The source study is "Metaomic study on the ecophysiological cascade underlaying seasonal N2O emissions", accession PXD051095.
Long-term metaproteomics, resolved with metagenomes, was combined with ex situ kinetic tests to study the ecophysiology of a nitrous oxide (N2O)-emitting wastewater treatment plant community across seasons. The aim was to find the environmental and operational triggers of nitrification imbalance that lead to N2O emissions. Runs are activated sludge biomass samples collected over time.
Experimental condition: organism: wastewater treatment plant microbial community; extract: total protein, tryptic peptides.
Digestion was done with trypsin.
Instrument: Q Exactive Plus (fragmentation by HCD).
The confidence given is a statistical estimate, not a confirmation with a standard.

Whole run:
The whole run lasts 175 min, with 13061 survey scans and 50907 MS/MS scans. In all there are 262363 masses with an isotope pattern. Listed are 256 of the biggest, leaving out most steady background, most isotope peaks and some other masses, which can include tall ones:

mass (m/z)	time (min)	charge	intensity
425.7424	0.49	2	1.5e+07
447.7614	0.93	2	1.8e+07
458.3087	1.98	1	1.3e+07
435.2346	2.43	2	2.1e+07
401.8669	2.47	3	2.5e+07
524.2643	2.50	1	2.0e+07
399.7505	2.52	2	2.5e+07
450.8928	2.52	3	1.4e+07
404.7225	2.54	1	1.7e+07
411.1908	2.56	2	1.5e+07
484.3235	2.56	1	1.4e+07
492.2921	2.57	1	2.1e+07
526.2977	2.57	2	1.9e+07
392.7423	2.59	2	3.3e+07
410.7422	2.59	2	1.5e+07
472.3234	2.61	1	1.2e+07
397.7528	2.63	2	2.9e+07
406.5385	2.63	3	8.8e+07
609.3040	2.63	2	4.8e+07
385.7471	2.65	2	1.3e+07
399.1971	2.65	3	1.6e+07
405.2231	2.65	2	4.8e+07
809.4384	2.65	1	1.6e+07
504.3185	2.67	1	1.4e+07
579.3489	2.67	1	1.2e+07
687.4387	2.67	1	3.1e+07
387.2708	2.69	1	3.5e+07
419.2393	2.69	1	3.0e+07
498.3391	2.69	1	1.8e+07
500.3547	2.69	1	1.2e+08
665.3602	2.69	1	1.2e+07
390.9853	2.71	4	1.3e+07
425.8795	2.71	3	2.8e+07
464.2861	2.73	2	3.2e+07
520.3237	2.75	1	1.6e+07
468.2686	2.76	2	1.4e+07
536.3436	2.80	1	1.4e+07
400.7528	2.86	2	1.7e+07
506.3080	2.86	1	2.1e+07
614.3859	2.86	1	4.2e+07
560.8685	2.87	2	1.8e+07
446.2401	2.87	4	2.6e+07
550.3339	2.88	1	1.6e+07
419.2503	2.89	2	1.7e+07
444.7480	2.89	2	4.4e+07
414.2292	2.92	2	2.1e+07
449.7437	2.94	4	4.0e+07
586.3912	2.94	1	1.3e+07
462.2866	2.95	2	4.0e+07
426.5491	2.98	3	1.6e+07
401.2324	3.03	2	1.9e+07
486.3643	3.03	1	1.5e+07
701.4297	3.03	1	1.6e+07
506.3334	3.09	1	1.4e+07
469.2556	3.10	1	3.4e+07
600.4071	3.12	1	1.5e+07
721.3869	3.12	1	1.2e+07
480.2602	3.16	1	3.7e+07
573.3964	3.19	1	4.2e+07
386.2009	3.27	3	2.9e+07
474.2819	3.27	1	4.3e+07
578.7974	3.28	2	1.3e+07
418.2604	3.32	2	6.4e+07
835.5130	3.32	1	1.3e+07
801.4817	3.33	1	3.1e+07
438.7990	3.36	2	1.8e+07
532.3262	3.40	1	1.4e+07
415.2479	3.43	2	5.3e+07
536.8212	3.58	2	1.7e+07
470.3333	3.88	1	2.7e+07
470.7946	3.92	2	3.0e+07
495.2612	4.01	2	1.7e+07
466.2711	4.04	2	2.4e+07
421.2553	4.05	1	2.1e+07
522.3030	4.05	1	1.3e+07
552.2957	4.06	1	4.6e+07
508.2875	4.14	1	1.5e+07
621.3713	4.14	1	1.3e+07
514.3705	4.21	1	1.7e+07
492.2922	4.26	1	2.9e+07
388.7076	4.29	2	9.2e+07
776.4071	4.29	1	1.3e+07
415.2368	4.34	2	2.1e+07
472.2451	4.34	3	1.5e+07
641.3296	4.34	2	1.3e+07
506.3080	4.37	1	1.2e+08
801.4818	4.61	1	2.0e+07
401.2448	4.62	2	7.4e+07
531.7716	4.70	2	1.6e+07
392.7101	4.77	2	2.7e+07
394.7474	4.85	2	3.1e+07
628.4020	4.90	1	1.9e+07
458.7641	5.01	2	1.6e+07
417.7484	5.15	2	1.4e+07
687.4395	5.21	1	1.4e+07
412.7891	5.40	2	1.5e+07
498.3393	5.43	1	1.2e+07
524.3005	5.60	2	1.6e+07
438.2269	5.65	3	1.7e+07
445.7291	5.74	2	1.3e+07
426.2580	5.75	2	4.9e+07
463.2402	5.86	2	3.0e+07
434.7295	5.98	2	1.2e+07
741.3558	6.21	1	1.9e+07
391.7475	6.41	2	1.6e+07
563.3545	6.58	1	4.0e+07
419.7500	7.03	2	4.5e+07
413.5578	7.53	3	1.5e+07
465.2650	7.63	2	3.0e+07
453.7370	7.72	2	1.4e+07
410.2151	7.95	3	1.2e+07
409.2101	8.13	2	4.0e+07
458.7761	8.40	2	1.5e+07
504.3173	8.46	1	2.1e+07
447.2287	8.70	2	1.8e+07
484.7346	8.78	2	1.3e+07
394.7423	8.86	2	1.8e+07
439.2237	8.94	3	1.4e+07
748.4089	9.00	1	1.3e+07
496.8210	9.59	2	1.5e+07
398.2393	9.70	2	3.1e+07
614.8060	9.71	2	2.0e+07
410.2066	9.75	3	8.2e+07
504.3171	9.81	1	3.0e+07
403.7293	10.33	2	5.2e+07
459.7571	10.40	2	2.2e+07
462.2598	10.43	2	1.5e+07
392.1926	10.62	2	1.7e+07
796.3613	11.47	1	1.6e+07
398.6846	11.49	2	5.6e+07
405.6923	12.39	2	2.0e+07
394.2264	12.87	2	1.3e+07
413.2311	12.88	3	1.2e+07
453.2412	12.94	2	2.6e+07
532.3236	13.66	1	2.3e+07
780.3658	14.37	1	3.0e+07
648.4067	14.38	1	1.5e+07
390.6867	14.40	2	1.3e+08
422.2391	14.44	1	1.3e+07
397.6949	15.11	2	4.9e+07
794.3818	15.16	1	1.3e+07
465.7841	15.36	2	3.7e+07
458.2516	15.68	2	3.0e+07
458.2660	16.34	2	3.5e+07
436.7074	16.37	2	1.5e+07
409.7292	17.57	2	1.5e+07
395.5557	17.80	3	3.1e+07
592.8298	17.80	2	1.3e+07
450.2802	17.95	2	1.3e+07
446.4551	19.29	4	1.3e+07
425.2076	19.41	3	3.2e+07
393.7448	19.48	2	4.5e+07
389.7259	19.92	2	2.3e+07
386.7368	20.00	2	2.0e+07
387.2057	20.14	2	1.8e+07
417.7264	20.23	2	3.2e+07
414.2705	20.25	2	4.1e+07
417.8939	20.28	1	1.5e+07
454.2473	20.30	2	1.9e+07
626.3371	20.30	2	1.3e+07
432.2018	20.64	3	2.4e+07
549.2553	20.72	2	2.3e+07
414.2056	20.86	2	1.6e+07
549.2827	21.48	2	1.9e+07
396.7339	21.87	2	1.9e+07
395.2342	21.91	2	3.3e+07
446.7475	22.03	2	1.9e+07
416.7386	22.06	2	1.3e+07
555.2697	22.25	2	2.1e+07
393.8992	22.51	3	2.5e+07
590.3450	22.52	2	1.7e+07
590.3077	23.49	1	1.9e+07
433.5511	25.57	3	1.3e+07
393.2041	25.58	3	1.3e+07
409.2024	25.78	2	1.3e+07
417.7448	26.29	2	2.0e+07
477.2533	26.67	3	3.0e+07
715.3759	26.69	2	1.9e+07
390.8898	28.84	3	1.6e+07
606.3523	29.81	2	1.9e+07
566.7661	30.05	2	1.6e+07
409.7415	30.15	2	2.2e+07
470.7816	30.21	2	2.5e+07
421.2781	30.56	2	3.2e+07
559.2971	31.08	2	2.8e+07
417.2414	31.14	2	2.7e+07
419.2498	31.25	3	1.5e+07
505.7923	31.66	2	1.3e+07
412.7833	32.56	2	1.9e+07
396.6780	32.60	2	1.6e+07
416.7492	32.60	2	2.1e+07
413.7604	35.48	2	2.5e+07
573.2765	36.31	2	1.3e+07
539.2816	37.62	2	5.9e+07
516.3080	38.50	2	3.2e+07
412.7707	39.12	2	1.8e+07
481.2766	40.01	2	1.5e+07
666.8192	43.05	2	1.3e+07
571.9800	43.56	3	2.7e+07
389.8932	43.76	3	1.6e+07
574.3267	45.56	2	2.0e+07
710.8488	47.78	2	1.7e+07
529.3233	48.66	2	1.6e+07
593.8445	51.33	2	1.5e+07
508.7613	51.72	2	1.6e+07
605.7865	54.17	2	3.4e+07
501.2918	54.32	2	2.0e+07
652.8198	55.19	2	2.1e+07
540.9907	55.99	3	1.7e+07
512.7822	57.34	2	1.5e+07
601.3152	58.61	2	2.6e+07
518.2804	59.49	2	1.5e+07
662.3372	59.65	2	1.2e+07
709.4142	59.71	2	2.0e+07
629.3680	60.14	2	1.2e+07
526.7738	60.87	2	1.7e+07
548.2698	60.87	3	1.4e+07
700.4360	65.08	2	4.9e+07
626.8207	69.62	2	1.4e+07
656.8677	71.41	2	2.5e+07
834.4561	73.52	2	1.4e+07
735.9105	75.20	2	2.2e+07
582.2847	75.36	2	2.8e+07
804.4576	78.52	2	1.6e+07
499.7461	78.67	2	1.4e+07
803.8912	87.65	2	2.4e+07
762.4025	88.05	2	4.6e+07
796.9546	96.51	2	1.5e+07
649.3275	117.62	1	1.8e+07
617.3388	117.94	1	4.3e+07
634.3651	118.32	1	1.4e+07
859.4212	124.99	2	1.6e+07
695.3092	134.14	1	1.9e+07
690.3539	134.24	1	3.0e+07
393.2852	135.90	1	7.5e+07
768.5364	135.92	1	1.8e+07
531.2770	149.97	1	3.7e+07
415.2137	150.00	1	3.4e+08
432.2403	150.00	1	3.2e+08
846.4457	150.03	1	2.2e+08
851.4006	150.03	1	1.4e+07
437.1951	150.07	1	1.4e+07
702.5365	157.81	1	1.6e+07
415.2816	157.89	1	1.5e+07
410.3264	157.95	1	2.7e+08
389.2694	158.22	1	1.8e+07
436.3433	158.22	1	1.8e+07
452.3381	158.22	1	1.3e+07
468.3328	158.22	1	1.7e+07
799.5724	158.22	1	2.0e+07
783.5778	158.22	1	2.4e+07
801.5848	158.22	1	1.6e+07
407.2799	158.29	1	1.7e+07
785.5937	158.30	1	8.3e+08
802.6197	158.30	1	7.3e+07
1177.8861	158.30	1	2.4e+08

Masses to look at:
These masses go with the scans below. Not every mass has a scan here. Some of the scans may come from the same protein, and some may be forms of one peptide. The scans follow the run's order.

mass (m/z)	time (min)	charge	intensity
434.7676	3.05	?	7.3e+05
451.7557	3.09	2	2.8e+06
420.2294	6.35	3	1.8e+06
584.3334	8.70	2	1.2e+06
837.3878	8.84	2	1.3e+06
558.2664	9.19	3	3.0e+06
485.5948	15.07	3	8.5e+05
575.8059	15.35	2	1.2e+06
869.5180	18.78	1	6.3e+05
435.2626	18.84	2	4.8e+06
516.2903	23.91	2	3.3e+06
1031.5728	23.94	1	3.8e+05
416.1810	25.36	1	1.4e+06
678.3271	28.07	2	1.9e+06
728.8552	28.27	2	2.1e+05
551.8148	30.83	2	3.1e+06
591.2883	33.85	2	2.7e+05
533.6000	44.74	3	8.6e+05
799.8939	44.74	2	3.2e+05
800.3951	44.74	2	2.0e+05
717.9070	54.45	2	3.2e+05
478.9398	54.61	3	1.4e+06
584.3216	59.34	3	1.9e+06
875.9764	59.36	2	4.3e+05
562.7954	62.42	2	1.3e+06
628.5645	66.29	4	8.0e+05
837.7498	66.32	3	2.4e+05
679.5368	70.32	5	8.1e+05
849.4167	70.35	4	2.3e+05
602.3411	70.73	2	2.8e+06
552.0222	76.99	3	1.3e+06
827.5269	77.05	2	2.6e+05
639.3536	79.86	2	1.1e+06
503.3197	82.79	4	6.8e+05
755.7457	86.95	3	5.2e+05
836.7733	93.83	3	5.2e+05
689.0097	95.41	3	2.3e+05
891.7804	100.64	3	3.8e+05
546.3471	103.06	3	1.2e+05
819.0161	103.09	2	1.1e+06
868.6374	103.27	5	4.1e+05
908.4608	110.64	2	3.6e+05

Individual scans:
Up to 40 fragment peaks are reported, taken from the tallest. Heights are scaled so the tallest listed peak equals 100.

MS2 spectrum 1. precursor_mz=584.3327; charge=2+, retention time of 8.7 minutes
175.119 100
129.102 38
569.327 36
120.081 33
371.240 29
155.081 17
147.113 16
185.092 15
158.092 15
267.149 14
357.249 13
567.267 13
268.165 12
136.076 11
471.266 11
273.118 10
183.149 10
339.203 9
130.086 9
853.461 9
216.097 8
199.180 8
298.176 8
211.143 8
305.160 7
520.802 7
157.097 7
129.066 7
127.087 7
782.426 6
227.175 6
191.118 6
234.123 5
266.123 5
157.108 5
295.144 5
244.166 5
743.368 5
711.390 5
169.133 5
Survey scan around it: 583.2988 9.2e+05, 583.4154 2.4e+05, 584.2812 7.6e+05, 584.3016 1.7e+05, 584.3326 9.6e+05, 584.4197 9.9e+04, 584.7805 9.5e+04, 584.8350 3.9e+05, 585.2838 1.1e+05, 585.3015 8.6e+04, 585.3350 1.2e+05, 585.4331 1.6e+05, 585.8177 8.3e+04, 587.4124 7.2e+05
Proposed peptides: no reliable match

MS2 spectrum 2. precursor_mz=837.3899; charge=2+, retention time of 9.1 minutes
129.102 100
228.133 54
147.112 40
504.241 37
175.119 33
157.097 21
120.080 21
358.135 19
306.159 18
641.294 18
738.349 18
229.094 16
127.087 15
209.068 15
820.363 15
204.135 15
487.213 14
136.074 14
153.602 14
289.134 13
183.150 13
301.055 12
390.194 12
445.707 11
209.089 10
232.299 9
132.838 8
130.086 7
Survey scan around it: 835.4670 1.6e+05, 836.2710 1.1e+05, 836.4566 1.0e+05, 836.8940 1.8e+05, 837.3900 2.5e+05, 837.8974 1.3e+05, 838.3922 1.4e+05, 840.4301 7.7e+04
Proposed peptides: {"GVAMN(deam)PIDHPHGGGEGK": "possible", "GVAMNPIDHPHGGGEGK with an M+1 precursor": "unlikely"}
The 1 Da shift has two readings: isotope or deamidation.
Peak labels, assuming the first: a2 at 129.10, y1-NH3 at 130.09, y1 at 147.11, b2 at 157.10, y2 at 204.14, b3 at 228.13, y4 at 390.19, y6-NH3 at 487.21, y6 at 504.24, y7 at 641.29, y8 at 738.35

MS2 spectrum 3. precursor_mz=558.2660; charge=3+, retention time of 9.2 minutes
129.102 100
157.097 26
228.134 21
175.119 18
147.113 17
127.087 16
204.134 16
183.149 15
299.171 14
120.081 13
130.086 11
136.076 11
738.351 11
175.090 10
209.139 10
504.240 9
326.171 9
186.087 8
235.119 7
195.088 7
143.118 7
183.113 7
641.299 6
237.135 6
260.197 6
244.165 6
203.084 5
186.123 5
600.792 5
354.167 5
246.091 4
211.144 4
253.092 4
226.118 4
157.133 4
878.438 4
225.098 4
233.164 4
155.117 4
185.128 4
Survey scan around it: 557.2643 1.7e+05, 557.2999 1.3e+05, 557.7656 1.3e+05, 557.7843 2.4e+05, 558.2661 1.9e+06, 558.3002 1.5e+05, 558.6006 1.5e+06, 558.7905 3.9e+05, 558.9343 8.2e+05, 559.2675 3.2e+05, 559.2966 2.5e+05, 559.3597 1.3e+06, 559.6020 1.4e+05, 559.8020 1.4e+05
Proposed peptides: {"GVAMNPIDHPHGGGEGK": "confident"}
Peak labels: a2 at 129.10, y1-NH3 at 130.09, y1 at 147.11, b2 at 157.10, internal AM-CO at 175.09, internal PI-CO at 183.15, y2-H2O at 186.12, internal HG at 195.09, internal AM at 203.08, y2 at 204.13, internal PI at 211.14, internal DH-CO at 225.10, b3 at 228.13, internal HP at 235.12, internal MN at 246.09, internal DH at 253.09, internal PID at 326.17, y6 at 504.24, y12(2+) at 600.79, y7 at 641.30, y8 at 738.35

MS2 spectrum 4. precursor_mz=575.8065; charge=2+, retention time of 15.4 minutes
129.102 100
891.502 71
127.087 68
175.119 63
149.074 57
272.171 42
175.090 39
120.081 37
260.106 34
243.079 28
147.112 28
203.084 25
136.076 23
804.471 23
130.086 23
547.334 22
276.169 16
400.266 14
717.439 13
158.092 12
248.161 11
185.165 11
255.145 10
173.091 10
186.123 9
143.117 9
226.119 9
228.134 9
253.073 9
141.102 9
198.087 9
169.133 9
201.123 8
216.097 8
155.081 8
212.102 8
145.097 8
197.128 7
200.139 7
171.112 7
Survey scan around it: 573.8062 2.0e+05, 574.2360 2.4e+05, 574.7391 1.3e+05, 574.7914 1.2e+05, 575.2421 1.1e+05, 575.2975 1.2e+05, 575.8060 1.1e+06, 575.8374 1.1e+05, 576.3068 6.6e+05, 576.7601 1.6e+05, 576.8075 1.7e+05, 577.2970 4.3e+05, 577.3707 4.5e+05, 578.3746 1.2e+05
Proposed peptides: {"MQSSGLFKPR": "confident"}
Peak labels: F immonium at 120.08, internal GL-CO at 143.12, y1-NH3 at 158.09, internal GL at 171.11, y1 at 175.12, internal QS-H2O at 198.09, internal QS at 216.10, b2-NH3 at 243.08, y2-NH3 at 255.15, b2 at 260.11, y2 at 272.17, internal FK at 276.17, y3 at 400.27, y4 at 547.33, y6 at 717.44, y7 at 804.47, y8 at 891.50

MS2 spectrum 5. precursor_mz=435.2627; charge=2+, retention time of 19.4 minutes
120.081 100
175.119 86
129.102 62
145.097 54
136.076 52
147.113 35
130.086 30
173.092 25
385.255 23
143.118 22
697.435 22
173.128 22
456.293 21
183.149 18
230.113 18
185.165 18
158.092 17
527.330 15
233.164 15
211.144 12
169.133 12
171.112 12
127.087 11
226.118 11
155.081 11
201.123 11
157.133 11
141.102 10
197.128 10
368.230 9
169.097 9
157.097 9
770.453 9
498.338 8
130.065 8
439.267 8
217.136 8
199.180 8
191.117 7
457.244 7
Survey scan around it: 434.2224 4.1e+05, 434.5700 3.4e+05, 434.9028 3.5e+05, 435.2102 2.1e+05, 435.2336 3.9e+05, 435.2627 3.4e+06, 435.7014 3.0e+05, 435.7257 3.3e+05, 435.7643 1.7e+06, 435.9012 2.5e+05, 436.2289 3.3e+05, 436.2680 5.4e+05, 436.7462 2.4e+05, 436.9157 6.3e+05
Proposed peptides: {"VGNTLPIR": "confident"}
Peak labels: a2 at 129.10, b2 at 157.10, y1-NH3 at 158.09, y1 at 175.12, y3-NH3 at 368.23, y3 at 385.26, y4 at 498.34, y7 at 770.45

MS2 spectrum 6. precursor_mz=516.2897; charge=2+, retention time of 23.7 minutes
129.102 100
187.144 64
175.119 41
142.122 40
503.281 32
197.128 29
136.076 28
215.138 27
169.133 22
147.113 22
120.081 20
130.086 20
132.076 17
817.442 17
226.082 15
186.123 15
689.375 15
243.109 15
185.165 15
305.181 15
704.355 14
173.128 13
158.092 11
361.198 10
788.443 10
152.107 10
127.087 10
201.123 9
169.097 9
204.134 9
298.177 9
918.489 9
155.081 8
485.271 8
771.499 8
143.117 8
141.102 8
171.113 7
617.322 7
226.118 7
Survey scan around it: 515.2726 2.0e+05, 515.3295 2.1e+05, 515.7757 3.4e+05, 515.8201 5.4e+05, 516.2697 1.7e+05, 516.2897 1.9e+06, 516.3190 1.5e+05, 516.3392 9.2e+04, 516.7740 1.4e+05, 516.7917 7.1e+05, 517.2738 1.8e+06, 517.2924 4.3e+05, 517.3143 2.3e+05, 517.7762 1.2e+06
Proposed peptides: {"ITLSNPTTGK": "confident"}
Peak labels: y1-H2O at 129.10, y1-NH3 at 130.09, y1 at 147.11, y2-H2O at 186.12, a2 at 187.14, b2-H2O at 197.13, y2 at 204.13, b2 at 215.14, y3 at 305.18, y5-H2O at 485.27, y5 at 503.28, y6 at 617.32, y7 at 704.36, y8 at 817.44, y9 at 918.49

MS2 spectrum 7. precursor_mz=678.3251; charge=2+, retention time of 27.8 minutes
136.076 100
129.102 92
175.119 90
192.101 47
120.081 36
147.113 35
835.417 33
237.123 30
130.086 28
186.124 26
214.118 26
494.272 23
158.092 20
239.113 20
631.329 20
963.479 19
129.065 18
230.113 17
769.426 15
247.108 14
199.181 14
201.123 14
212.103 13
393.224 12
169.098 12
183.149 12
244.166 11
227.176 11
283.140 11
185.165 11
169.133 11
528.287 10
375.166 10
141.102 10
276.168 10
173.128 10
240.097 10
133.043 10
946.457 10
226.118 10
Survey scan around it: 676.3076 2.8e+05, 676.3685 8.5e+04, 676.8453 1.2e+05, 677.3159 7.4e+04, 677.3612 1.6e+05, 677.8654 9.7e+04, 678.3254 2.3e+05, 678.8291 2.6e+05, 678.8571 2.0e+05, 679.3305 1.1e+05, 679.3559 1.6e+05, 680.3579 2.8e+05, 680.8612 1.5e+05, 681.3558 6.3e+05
Proposed peptides: {"YTQQGFHTAFR": "likely"}
Peak labels: F immonium at 120.08, Y immonium at 136.08, y1-NH3 at 158.09, y1 at 175.12, internal TQ-H2O at 212.10, internal TQ at 230.11, a2 at 237.12, internal HT at 239.11, b2-H2O at 247.11, b3-H2O at 375.17, y3 at 393.22, y4 at 494.27, y5 at 631.33, y7 at 835.42, y8-NH3 at 946.46, y8 at 963.48

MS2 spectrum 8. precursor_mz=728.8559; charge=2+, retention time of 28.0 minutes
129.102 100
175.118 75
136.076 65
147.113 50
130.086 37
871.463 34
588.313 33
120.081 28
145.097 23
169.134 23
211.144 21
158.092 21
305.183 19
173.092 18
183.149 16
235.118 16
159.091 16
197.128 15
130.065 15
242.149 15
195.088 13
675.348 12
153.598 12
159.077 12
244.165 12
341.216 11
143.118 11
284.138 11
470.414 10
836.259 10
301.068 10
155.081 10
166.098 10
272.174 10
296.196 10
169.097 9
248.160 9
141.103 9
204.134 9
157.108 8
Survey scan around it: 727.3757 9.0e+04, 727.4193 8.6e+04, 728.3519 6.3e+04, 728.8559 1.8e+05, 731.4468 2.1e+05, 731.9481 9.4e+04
Proposed peptides: {"TAAGM(ox)HPVSPWGTK with an M+1 precursor": "probable"}
Peak labels: y1-H2O at 129.10, y1-NH3 at 130.09, a2 at 145.10, y1 at 147.11, b2-H2O at 155.08, W immonium at 159.09, b2 at 173.09, y2 at 248.16, y3 at 305.18, y5 at 588.31, y6 at 675.35, y8 at 871.46

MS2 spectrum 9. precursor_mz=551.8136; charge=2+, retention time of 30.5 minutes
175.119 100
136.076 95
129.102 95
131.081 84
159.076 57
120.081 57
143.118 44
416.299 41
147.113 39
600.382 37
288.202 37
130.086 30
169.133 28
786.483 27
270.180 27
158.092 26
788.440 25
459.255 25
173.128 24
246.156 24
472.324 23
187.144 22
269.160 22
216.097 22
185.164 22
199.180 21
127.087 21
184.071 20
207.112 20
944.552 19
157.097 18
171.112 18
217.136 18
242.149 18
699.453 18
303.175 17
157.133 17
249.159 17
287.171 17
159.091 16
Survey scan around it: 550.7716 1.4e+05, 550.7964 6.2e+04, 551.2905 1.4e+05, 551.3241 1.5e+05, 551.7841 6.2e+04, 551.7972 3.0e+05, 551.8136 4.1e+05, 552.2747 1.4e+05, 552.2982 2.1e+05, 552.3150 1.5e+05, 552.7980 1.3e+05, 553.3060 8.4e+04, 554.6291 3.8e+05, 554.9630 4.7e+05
Proposed peptides: {"SAGTSVQLLAR": "confident"}
Peak labels: a2 at 131.08, y1-NH3 at 158.09, b2 at 159.08, y1 at 175.12, b3 at 216.10, y2 at 246.16, y4 at 472.32, y5 at 600.38, y6 at 699.45, y7 at 786.48, y9 at 944.55

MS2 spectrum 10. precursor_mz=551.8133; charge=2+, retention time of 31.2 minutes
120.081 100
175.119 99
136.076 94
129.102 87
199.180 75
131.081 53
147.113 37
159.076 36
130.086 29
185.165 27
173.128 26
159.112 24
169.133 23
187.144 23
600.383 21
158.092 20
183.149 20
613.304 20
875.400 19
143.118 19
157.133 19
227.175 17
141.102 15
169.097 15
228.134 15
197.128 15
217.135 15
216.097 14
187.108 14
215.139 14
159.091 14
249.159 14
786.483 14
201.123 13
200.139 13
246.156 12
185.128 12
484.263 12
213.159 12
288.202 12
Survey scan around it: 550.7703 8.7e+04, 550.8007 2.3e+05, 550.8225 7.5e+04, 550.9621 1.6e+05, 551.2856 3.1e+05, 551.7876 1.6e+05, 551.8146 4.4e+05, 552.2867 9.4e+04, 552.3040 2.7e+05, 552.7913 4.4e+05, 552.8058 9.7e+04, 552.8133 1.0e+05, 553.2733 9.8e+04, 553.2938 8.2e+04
Same precursor as scan 9. The peaks in common include scan 9's b2, b3, y1, y2, y5 and y7.
Proposed peptides: {"SAGTSVQLLAR": "confident"}
Peak labels: a2 at 131.08, y1-NH3 at 158.09, b2 at 159.08, y1 at 175.12, b3 at 216.10, y2 at 246.16, y5 at 600.38, y7 at 786.48

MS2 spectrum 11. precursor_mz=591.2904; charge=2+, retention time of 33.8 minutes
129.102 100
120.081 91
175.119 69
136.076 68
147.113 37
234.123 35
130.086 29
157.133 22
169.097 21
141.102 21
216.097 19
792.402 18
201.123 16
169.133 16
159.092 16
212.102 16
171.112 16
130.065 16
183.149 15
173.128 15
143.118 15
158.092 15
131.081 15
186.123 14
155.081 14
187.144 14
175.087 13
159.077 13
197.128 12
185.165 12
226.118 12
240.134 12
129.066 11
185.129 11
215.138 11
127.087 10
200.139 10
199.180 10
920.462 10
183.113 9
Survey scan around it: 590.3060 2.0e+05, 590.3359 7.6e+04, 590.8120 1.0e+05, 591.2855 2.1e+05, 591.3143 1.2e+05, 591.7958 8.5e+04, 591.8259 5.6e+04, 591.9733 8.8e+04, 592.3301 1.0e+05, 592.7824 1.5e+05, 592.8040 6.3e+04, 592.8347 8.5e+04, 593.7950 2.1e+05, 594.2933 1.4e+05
Proposed peptides: {"NFQSGMQTLR": "probable"}
Peak labels: F immonium at 120.08, y1-NH3 at 158.09, y1 at 175.12, a2 at 234.12, y7 at 792.40, y8 at 920.46

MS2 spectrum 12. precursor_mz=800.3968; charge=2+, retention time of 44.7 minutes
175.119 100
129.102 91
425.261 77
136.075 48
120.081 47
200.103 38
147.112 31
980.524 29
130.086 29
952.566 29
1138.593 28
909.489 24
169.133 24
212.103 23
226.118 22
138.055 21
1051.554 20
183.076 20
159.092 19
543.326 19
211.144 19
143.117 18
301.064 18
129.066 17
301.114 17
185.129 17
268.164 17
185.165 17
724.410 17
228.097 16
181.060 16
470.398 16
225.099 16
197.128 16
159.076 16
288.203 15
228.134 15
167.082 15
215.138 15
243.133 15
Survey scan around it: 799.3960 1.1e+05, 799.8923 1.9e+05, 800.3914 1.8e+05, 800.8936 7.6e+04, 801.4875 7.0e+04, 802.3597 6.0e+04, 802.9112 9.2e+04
Proposed peptides: {"GSSSAASAANAAIDHIR with an M+1 precursor": "confident"}
Peak labels: y1 at 175.12, y2 at 288.20, b4-H2O at 301.11, y3 at 425.26, y6 at 724.41, y8 at 909.49, y9 at 980.52, y10 at 1051.55, y11 at 1138.59

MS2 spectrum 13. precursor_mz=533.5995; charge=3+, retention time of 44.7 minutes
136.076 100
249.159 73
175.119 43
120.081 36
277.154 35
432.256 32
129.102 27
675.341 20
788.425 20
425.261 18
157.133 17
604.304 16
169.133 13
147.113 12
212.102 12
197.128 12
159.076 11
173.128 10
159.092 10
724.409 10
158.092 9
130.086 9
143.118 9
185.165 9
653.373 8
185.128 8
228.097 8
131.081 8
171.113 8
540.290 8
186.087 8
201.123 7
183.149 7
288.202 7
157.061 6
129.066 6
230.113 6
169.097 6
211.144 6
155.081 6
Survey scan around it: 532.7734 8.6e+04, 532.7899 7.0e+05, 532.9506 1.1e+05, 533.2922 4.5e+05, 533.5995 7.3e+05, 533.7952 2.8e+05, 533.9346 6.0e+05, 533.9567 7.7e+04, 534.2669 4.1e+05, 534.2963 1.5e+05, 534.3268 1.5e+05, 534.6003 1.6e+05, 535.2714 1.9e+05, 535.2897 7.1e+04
Proposed peptides: {"GSSSAASAANAAIDHIR": "probable"}
Peak labels: y1-NH3 at 158.09, y1 at 175.12, y2 at 288.20, y3 at 425.26, y4 at 540.29, y5 at 653.37, y6 at 724.41

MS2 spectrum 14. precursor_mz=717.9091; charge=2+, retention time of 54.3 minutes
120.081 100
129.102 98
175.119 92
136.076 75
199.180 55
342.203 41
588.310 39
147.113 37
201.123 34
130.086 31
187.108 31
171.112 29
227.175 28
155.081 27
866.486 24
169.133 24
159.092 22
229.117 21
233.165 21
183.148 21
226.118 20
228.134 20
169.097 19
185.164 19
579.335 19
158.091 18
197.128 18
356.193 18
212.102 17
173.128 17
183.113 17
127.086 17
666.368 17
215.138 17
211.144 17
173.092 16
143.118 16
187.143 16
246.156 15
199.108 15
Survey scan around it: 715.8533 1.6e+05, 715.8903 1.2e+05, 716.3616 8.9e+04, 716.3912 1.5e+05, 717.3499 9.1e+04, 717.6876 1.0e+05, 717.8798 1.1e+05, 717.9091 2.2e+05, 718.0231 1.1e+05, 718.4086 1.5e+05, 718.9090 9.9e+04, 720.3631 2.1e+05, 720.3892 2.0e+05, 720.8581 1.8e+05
Proposed peptides: {"IIDVQSLSPVHAR": "confident"}
Peak labels: y1-NH3 at 158.09, y1 at 175.12, a2 at 199.18, b2 at 227.18, y2 at 246.16, b3 at 342.20, y5 at 579.34, y6 at 666.37, y8 at 866.49

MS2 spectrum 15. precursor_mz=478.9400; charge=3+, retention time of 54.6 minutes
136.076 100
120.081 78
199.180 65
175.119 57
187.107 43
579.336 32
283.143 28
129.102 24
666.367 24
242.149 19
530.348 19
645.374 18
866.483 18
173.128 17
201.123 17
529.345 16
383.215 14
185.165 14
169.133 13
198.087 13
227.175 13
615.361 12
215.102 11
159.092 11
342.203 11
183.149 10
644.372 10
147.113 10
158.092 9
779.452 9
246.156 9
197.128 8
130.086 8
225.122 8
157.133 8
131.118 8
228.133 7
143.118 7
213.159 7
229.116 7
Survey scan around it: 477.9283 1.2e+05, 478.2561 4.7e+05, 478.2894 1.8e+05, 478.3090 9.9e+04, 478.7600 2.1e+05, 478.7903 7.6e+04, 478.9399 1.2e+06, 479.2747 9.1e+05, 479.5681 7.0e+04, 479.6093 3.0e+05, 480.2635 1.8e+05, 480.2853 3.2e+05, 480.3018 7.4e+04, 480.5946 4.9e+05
Same neutral mass as scan 14, in a different charge state and at about the same time. Shared peaks include scan 14's b2, b3, y1, y2, y5, y6 and y8.
Proposed peptides: {"IIDVQSLSPVHAR": "confident"}
Peak labels: y1-NH3 at 158.09, y1 at 175.12, a2 at 199.18, b2 at 227.18, y2 at 246.16, b3 at 342.20, y3 at 383.22, y5 at 579.34, y6 at 666.37, y7 at 779.45, y8 at 866.48

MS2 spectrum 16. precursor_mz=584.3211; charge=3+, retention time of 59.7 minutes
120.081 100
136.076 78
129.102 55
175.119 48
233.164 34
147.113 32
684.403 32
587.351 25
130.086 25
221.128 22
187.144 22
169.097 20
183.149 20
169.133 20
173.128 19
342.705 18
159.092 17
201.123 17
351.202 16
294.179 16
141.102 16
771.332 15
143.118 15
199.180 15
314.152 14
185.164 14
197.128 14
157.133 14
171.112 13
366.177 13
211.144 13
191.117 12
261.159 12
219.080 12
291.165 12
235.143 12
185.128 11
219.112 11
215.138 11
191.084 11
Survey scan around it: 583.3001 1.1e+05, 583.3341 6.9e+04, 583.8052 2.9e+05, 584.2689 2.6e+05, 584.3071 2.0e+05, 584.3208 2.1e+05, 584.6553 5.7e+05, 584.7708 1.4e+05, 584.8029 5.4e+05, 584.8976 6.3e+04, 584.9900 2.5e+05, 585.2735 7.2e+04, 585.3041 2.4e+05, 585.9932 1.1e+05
Proposed peptides: {"EVHLSYAPAVPPTITR": "probable"}
Peak labels: Y immonium at 136.08, y1 at 175.12, a2 at 201.12, y5(2+) at 294.18, y6(2+) at 342.71, b3 at 366.18, y5 at 587.35, y6 at 684.40

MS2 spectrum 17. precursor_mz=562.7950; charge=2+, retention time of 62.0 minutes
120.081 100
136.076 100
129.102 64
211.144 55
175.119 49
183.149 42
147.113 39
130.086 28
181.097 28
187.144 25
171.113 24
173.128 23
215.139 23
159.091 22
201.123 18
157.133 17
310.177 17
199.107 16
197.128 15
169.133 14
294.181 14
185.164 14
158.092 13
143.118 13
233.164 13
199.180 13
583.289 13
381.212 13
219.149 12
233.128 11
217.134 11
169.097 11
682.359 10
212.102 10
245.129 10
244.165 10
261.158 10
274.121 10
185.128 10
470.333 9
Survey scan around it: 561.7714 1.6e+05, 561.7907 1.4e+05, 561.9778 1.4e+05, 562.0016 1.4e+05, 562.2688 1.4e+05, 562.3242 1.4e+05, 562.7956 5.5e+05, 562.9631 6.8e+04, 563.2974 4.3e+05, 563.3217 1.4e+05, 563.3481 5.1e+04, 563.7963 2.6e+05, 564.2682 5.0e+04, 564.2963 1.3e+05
Proposed peptides: {"MPTIVAMAYK": "confident"}
Peak labels: y1-H2O at 129.10, y1-NH3 at 130.09, Y immonium at 136.08, y1 at 147.11, internal AMA at 274.12, y2 at 310.18, y3 at 381.21, y5 at 583.29, y6 at 682.36

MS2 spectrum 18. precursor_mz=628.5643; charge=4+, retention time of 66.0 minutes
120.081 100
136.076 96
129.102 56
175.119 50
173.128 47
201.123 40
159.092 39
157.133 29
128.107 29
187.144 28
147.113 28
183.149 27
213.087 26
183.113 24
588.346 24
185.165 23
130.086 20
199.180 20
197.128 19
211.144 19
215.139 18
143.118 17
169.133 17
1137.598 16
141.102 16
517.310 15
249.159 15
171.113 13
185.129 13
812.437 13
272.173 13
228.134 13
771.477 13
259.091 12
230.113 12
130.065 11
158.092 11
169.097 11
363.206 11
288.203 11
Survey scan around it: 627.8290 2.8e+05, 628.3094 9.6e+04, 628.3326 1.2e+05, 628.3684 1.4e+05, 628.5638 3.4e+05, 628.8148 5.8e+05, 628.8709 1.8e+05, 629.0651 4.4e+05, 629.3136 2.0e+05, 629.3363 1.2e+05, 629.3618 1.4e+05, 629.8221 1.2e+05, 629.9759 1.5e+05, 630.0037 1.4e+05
Proposed peptides: {"VTIWGNHSSTQYPDLSHATIGAR": "probable"}
Peak labels: Y immonium at 136.08, y1-NH3 at 158.09, W immonium at 159.09, a2 at 173.13, y1 at 175.12, b2-H2O at 183.11, b2 at 201.12, y7(2+) at 363.21, y5 at 517.31, y6 at 588.35, y8 at 812.44, y11 at 1137.60

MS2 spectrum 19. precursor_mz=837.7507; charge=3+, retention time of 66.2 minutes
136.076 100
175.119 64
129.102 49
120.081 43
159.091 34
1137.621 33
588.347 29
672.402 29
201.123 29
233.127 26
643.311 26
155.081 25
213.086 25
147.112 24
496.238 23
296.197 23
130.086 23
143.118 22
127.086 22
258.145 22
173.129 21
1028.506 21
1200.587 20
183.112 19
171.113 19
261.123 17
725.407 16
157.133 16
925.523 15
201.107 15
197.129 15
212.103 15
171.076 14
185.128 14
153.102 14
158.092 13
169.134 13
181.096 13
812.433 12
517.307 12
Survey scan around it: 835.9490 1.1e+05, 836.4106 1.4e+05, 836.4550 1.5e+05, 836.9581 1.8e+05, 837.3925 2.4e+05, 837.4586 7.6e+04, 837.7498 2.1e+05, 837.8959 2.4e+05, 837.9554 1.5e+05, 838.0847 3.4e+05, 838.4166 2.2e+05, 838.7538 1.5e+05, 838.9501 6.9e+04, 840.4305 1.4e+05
Same neutral mass as scan 18, in a different charge state and at about the same time. The peaks in common include scan 18's b2, y1, y5, y6, y8 and y11.
Proposed peptides: {"VTIWGNHSSTQYPDLSHATIGAR": "probable"}
Peak labels: Y immonium at 136.08, internal IG-CO at 143.12, y1-NH3 at 158.09, W immonium at 159.09, internal IG at 171.11, a2 at 173.13, y1 at 175.12, b2-H2O at 183.11, b2 at 201.12, internal PD at 213.09, internal YP-CO at 233.13, internal YP at 261.12, b3-H2O at 296.20, y5 at 517.31, y6 at 588.35, y7 at 725.41, y8 at 812.43, y9 at 925.52, y11 at 1137.62

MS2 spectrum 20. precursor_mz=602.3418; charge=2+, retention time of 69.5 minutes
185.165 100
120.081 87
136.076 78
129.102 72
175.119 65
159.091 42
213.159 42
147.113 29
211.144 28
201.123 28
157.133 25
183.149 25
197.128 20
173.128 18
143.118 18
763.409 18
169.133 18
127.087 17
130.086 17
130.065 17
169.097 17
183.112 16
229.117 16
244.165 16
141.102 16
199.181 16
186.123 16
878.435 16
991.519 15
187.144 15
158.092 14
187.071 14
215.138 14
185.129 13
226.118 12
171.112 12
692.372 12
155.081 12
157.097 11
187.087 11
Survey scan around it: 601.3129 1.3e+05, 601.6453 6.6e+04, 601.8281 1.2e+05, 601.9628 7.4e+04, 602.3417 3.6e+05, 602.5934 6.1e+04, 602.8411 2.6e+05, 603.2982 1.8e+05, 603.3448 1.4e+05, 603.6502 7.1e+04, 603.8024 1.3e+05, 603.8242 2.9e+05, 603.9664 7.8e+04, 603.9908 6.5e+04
Proposed peptides: {"LVLDASFSPVR": "confident"}
Peak labels: F immonium at 120.08, y1-NH3 at 158.09, y1 at 175.12, a2 at 185.17, b2 at 213.16, y6 at 692.37, y7 at 763.41, y8 at 878.44, y9 at 991.52

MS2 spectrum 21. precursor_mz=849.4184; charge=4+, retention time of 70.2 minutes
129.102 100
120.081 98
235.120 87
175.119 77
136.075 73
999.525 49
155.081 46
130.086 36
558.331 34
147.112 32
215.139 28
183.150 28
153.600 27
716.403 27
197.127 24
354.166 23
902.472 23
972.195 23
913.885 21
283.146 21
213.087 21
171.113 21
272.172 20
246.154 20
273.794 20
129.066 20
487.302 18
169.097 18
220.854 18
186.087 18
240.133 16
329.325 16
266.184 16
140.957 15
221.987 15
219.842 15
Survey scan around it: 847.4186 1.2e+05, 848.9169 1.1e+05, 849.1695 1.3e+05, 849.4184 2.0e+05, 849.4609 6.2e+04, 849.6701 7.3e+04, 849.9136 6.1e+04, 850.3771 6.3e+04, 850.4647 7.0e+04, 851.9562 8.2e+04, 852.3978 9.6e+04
Proposed peptides: {"HPHNIDFHSVTGMHGGASDLLVAPGESAAIQAR with an M+2 precursor": "likely", "HPHN(deam)IDFHSVTGMHGGASDLLVAPGESAAIQAR with an M+1 precursor": "unlikely"}
The 1 Da shift has two readings: isotope or deamidation.
Peak labels, assuming the first: F immonium at 120.08, y1 at 175.12, internal GGA at 186.09, b2 at 235.12, y2 at 246.15, b3-H2O at 354.17, y4 at 487.30, y5 at 558.33, y7 at 716.40, y9 at 902.47, y10 at 999.53

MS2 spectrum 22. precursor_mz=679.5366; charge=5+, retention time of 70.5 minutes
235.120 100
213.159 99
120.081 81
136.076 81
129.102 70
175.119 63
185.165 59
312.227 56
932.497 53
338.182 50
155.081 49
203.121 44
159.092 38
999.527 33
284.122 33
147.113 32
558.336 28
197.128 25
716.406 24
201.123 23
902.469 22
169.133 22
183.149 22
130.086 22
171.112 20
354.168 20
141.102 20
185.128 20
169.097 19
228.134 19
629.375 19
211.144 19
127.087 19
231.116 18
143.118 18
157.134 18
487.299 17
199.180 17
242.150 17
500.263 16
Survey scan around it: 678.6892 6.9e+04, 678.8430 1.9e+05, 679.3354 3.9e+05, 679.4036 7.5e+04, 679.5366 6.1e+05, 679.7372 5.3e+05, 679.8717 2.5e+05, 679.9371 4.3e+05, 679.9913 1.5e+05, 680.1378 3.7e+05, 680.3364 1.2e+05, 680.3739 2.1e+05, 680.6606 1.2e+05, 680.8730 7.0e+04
Proposed peptides: {"HPHNIDFHSVTGMHGGASDLLVAPGESAAIQAR with an M+1 precursor": "probable"}
Peak labels: F immonium at 120.08, y1 at 175.12, b2 at 235.12, internal PGE at 284.12, b3-H2O at 354.17, y4 at 487.30, y10(2+) at 500.26, y5 at 558.34, y6 at 629.38, y7 at 716.41, y9 at 902.47, y10 at 999.53

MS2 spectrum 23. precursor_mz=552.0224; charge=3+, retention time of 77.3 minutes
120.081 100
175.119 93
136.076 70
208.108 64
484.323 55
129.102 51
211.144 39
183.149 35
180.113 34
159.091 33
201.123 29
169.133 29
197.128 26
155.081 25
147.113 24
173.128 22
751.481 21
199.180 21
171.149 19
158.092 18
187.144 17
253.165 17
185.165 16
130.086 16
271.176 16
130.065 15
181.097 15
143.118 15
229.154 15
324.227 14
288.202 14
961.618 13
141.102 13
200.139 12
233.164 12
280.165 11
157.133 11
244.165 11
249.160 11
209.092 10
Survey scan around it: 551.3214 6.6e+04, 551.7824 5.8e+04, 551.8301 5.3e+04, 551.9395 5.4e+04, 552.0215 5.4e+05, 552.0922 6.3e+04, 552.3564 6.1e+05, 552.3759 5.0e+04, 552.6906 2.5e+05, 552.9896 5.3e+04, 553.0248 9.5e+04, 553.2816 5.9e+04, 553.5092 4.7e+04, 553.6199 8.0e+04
Proposed peptides: {"QPVVLRPLPGLPVIR": "probable"}
Peak labels: y1-NH3 at 158.09, y1 at 175.12, b2-H2O at 208.11, b2-NH3 at 209.09, y2-NH3 at 271.18, y2 at 288.20, y4 at 484.32, y7 at 751.48, y9 at 961.62

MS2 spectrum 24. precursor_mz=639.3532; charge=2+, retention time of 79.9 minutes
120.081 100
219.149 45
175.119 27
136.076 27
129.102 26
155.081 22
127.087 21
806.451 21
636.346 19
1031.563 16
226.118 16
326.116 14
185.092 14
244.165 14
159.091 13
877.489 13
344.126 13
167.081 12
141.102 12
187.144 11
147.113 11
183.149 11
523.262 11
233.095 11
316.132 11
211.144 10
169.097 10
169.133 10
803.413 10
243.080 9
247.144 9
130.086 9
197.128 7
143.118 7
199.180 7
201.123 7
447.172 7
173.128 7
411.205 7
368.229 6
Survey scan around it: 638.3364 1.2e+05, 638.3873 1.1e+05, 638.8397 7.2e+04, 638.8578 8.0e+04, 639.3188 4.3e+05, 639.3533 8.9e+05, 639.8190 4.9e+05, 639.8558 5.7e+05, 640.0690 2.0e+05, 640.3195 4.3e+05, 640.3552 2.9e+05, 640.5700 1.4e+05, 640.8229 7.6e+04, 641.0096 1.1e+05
Proposed peptides: {"FVGPAGLLNAYR": "confident"}
Peak labels: F immonium at 120.08, internal GP-CO at 127.09, Y immonium at 136.08, internal PA-CO at 141.10, internal GP at 155.08, internal PA at 169.10, y1 at 175.12, a2 at 219.15, internal GPA at 226.12, b2 at 247.14, y4 at 523.26, y5 at 636.35, y7 at 806.45, y8 at 877.49, y10 at 1031.56

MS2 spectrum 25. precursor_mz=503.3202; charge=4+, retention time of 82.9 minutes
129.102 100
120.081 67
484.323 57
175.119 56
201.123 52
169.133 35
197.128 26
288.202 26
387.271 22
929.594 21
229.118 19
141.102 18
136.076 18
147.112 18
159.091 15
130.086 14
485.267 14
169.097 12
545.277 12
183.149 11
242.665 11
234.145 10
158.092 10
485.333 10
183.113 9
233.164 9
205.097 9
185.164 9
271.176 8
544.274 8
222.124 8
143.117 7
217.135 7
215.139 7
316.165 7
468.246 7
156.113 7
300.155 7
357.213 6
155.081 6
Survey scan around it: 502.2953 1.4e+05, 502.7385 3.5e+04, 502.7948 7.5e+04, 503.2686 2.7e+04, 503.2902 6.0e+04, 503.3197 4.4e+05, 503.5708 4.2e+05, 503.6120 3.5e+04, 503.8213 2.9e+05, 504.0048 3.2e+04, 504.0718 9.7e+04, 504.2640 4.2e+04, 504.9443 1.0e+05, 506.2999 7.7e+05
Compared with scan 23, this peptide measures about 356.21 Da heavier. Recurring here: scan 23's y1, y2 and y4.
Proposed peptides: {"DLKQPVVLRPLPGLPVIR": "probable"}
Peak labels: y1-NH3 at 158.09, y1 at 175.12, a2 at 201.12, b2 at 229.12, y4(2+) at 242.67, y2-NH3 at 271.18, y2 at 288.20, b3 at 357.21, y3 at 387.27, b4-NH3 at 468.25, y4 at 484.32, b4 at 485.27

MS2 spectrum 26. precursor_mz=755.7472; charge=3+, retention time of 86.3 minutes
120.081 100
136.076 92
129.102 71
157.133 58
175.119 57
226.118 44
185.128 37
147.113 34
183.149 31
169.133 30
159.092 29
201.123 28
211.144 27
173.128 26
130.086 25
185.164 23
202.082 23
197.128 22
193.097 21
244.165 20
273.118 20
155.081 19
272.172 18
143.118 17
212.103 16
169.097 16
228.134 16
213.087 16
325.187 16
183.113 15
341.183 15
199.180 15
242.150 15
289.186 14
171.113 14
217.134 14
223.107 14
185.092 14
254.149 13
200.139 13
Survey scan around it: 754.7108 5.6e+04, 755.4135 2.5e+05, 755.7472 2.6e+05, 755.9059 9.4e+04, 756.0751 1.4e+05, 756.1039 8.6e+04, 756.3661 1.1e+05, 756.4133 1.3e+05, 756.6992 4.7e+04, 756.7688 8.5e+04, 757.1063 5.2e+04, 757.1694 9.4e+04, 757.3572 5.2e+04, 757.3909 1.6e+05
Proposed peptides: unidentified

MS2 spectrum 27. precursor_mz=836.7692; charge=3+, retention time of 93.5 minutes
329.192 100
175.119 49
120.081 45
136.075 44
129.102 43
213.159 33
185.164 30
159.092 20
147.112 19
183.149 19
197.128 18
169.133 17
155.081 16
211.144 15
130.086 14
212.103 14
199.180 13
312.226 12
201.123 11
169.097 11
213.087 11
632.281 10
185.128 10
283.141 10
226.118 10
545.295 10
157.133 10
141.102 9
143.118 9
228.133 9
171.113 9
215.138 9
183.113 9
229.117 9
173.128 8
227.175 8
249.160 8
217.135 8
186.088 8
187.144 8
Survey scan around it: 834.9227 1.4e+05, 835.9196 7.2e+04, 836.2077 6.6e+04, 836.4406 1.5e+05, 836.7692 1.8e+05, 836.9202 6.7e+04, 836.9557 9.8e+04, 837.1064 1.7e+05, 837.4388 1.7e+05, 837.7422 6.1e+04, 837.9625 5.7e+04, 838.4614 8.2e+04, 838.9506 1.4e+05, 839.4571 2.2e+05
Proposed peptides: no peptide assigned

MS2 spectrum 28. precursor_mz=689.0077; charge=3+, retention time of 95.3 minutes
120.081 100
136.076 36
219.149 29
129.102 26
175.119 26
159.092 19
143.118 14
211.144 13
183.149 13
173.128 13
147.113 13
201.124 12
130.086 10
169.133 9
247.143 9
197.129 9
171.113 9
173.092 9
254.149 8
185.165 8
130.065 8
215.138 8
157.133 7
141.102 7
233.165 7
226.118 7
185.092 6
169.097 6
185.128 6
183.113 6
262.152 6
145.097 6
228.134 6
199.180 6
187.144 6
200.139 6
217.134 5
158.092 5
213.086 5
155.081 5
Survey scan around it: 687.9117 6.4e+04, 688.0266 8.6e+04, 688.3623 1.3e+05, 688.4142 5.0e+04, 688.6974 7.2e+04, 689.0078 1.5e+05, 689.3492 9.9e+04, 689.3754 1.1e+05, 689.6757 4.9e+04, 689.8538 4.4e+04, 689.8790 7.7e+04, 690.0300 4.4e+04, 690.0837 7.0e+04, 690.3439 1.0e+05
Proposed peptides: none found

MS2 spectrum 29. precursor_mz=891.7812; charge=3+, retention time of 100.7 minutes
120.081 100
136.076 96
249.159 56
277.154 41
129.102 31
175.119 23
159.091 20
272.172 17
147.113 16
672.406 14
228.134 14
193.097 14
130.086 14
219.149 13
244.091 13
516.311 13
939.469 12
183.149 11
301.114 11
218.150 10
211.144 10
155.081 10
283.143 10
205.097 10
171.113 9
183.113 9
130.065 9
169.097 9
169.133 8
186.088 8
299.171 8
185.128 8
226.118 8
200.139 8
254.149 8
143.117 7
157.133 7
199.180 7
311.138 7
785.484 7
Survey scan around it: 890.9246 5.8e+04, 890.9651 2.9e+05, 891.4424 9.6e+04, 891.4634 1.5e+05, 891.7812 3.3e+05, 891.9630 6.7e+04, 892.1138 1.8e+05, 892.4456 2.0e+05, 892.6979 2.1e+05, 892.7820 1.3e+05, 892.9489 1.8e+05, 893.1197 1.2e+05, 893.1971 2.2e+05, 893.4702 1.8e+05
Proposed peptides: {"IYFVNEGLNLTANFHPIGSHWDK with an M+1 precursor": "possible"}
Peak labels: F immonium at 120.08, y1-H2O at 129.10, y1-NH3 at 130.09, Y immonium at 136.08, internal GL-CO at 143.12, y1 at 147.11, W immonium at 159.09, internal GL at 171.11, internal PI-CO at 183.15, internal AN at 186.09, internal LN-CO at 200.14, internal PI at 211.14, internal LN at 228.13, internal NE at 244.09, a2 at 249.16, b2 at 277.15, internal YF-CO at 283.14, internal NEG at 301.11, internal YF at 311.14, y8 at 939.47

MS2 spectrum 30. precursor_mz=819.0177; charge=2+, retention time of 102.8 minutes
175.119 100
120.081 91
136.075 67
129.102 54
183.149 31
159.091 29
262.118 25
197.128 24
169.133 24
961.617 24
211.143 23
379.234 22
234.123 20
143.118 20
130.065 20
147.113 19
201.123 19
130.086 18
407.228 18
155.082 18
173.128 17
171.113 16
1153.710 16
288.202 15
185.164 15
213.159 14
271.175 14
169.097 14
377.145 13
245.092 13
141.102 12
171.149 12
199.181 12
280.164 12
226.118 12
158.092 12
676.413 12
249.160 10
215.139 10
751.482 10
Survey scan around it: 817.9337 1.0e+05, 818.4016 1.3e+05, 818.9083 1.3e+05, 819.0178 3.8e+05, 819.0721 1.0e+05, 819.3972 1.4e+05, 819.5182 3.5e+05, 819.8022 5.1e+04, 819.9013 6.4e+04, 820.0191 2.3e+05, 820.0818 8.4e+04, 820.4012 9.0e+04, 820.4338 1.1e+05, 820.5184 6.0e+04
Relative to scan 23, this peptide measures about 17.02 Da lighter. Shared peaks include that scan's y1, y2, y7 and y9.
Proposed peptides: {"(pyro)-QPVVLRPLPGLPVIR": "probable"}
Peak labels: y1-NH3 at 158.09, y1 at 175.12, y2-NH3 at 271.18, a3 at 280.16, y2 at 288.20, a4 at 379.23, b4 at 407.23, b6 at 676.41, y7 at 751.48, y9 at 961.62, b11 at 1153.71

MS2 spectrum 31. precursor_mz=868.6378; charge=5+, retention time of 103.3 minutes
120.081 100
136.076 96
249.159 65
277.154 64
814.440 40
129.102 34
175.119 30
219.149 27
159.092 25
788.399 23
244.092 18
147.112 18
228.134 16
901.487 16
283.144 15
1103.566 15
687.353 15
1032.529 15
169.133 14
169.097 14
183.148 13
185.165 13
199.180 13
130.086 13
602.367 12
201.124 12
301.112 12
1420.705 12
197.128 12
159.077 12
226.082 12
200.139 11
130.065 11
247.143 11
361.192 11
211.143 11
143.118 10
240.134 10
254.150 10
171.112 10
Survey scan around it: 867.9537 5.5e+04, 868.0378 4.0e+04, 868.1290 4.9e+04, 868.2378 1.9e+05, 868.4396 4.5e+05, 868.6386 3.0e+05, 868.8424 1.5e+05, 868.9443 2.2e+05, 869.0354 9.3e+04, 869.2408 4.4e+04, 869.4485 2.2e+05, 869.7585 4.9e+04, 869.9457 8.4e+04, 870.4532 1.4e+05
Proposed peptides: {"IYFVNEGLNLTANFHPIGSHWDKVYPEAATHPDNSIIR with an M+3 precursor": "possible", "IYFVN(deam)EGLNLTANFHPIGSHWDKVYPEAATHPDNSIIR with an M+2 precursor": "unlikely", "IYFVNEGLNLTAN(deam)FHPIGSHWDKVYPEAATHPDNSIIR with an M+2 precursor": "unlikely", "IYFVNEGLN(deam)LTANFHPIGSHWDKVYPEAATHPDNSIIR with an M+2 precursor": "unlikely"}
The 1 Da shift has two readings: isotope or deamidation.
Peak labels, assuming the first: F immonium at 120.08, Y immonium at 136.08, internal GL-CO at 143.12, W immonium at 159.09, internal GL at 171.11, y1 at 175.12, internal PI-CO at 183.15, internal LN-CO at 200.14, internal SI at 201.12, internal PI at 211.14, internal FV-CO at 219.15, internal NE-H2O at 226.08, internal LN at 228.13, internal NE at 244.09, internal FV at 247.14, a2 at 249.16, b2 at 277.15, internal NEG at 301.11, y5 at 602.37, y7 at 814.44, y13 at 1420.71

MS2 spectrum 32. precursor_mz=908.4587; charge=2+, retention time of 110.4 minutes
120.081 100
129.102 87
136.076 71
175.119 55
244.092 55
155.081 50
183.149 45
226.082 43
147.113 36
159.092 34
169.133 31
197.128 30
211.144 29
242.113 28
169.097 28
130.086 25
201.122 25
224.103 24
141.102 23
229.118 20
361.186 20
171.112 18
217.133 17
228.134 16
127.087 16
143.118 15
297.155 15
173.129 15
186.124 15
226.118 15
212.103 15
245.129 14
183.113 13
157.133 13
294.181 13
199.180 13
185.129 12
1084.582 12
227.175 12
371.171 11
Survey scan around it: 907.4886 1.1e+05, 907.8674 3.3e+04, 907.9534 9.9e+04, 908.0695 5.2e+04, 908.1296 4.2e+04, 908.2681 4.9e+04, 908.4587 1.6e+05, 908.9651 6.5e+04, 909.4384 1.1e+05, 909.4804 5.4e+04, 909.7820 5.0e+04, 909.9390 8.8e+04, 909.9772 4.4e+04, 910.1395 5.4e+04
Proposed peptides: {"ENVPGSFPFTAGVFAFK with an M+1 precursor": "possible"}
Peak labels: F immonium at 120.08, y1-H2O at 129.10, y1-NH3 at 130.09, y1 at 147.11, internal PGS-H2O at 224.10, b2-H2O at 226.08, internal AGV at 228.13, internal PGS at 242.11, b2 at 244.09, y2 at 294.18, y10 at 1084.58

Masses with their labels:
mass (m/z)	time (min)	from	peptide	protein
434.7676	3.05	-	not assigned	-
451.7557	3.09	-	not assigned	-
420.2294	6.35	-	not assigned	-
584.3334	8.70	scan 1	not assigned	-
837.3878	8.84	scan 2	GVAMN(deam)PIDHPHGGGEGK (uncertain)	a variant or close relative of rplB
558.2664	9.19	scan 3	GVAMNPIDHPHGGGEGK	a variant or close relative of rplB
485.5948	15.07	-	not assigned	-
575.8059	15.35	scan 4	MQSSGLFKPR	rpoA
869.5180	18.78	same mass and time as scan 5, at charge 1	VGNTLPIR	rplB
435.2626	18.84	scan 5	VGNTLPIR	rplB
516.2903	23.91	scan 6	ITLSNPTTGK	Putative Nitrite reductase (NO-forming) (R4Z731)
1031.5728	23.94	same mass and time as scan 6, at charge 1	ITLSNPTTGK	Putative Nitrite reductase (NO-forming) (R4Z731)
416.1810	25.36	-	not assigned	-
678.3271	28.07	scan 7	YTQQGFHTAFR (uncertain)	-
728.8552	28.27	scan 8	TAAGM(ox)HPVSPWGTK with an M+1 precursor	rplB
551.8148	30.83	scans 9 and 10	SAGTSVQLLAR	rplB
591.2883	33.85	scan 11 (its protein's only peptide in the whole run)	NFQSGMQTLR	oligopeptidase A (A0A0F7KJ56) (rests on one peptide)
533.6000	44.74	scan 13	GSSSAASAANAAIDHIR	mdh
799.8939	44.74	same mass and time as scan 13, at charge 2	GSSSAASAANAAIDHIR	mdh
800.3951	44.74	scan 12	GSSSAASAANAAIDHIR with an M+1 precursor	mdh
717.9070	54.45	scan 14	IIDVQSLSPVHAR	rpoA
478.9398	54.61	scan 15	IIDVQSLSPVHAR	rpoA
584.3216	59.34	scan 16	EVHLSYAPAVPPTITR	Putative Nitrite reductase (NO-forming) (R4Z731)
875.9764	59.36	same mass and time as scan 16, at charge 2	EVHLSYAPAVPPTITR	Putative Nitrite reductase (NO-forming) (R4Z731)
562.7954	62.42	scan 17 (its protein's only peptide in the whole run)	MPTIVAMAYK	Citrate synthase (A0A5S4EN74) (rests on one peptide)
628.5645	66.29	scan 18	VTIWGNHSSTQYPDLSHATIGAR	mdh
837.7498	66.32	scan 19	VTIWGNHSSTQYPDLSHATIGAR	mdh
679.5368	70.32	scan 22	HPHNIDFHSVTGMHGGASDLLVAPGESAAIQAR with an M+1 precursor	Putative Nitrite reductase (NO-forming) (R4Z731)
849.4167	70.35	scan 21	HPHNIDFHSVTGMHGGASDLLVAPGESAAIQAR with an M+2 precursor (uncertain)	Putative Nitrite reductase (NO-forming) (R4Z731)
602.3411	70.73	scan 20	LVLDASFSPVR	rpoA
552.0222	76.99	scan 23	QPVVLRPLPGLPVIR	Succinate dehydrogenase iron-sulfur subunit (A0A5S4EP79)
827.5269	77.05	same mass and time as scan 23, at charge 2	QPVVLRPLPGLPVIR	Succinate dehydrogenase iron-sulfur subunit (A0A5S4EP79)
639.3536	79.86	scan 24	FVGPAGLLNAYR	Succinate dehydrogenase iron-sulfur subunit (A0A5S4EP79)
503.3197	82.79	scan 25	DLKQPVVLRPLPGLPVIR	Succinate dehydrogenase iron-sulfur subunit (A0A5S4EP79)
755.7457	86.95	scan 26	not assigned	-
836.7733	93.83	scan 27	not assigned	-
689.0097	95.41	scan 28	not assigned	-
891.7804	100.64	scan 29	IYFVNEGLNLTANFHPIGSHWDK with an M+1 precursor (uncertain)	Putative Nitrite reductase (NO-forming) (R4Z731), if the peptide is right
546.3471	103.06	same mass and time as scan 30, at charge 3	(pyro)-QPVVLRPLPGLPVIR	Succinate dehydrogenase iron-sulfur subunit (A0A5S4EP79)
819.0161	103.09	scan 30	(pyro)-QPVVLRPLPGLPVIR	Succinate dehydrogenase iron-sulfur subunit (A0A5S4EP79)
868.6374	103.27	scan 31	IYFVNEGLNLTANFHPIGSHWDKVYPEAATHPDNSIIR with an M+3 precursor (only a guess)	Putative Nitrite reductase (NO-forming) (R4Z731), if the peptide is right
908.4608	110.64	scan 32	ENVPGSFPFTAGVFAFK with an M+1 precursor (uncertain)	icmF, if the peptide is right

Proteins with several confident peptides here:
- Scans 2, 3, 5, 8, 9 and 10: 4 peptides of Large ribosomal subunit protein uL2 (rplB, A0ABX1TZ05, Candidatus Accumulibacter) or of its close relatives.
- Scans 4, 14, 15 and 20: 3 peptides of DNA-directed RNA polymerase subunit alpha (rpoA, A0A6A7RWJ1, Candidatus Accumulibacter). These scans cover residues 1-23 and 167-177 of its 324 residues.
- Scans 6, 16, 21 and 22: 3 peptides of Putative Nitrite reductase (NO-forming) (BN381_80376, R4Z731, Candidatus Neomicrothrix). These scans cover residues 66-81 and 140-182 of its 506 residues. Scans 29 and 31 may belong here too.
- Scans 12, 13, 18 and 19: 2 peptides of Malate dehydrogenase (mdh, R4Z1M3, Candidatus Neomicrothrix). These scans cover residues 183-205 and 236-252 of its 329 residues.
- Scans 23, 24, 25 and 30: 3 peptides of Succinate dehydrogenase iron-sulfur subunit (ACCUM_3367, A0A5S4EP79, Candidatus Accumulibacter). These scans cover residues 93-110 and 177-188 of its 246 residues.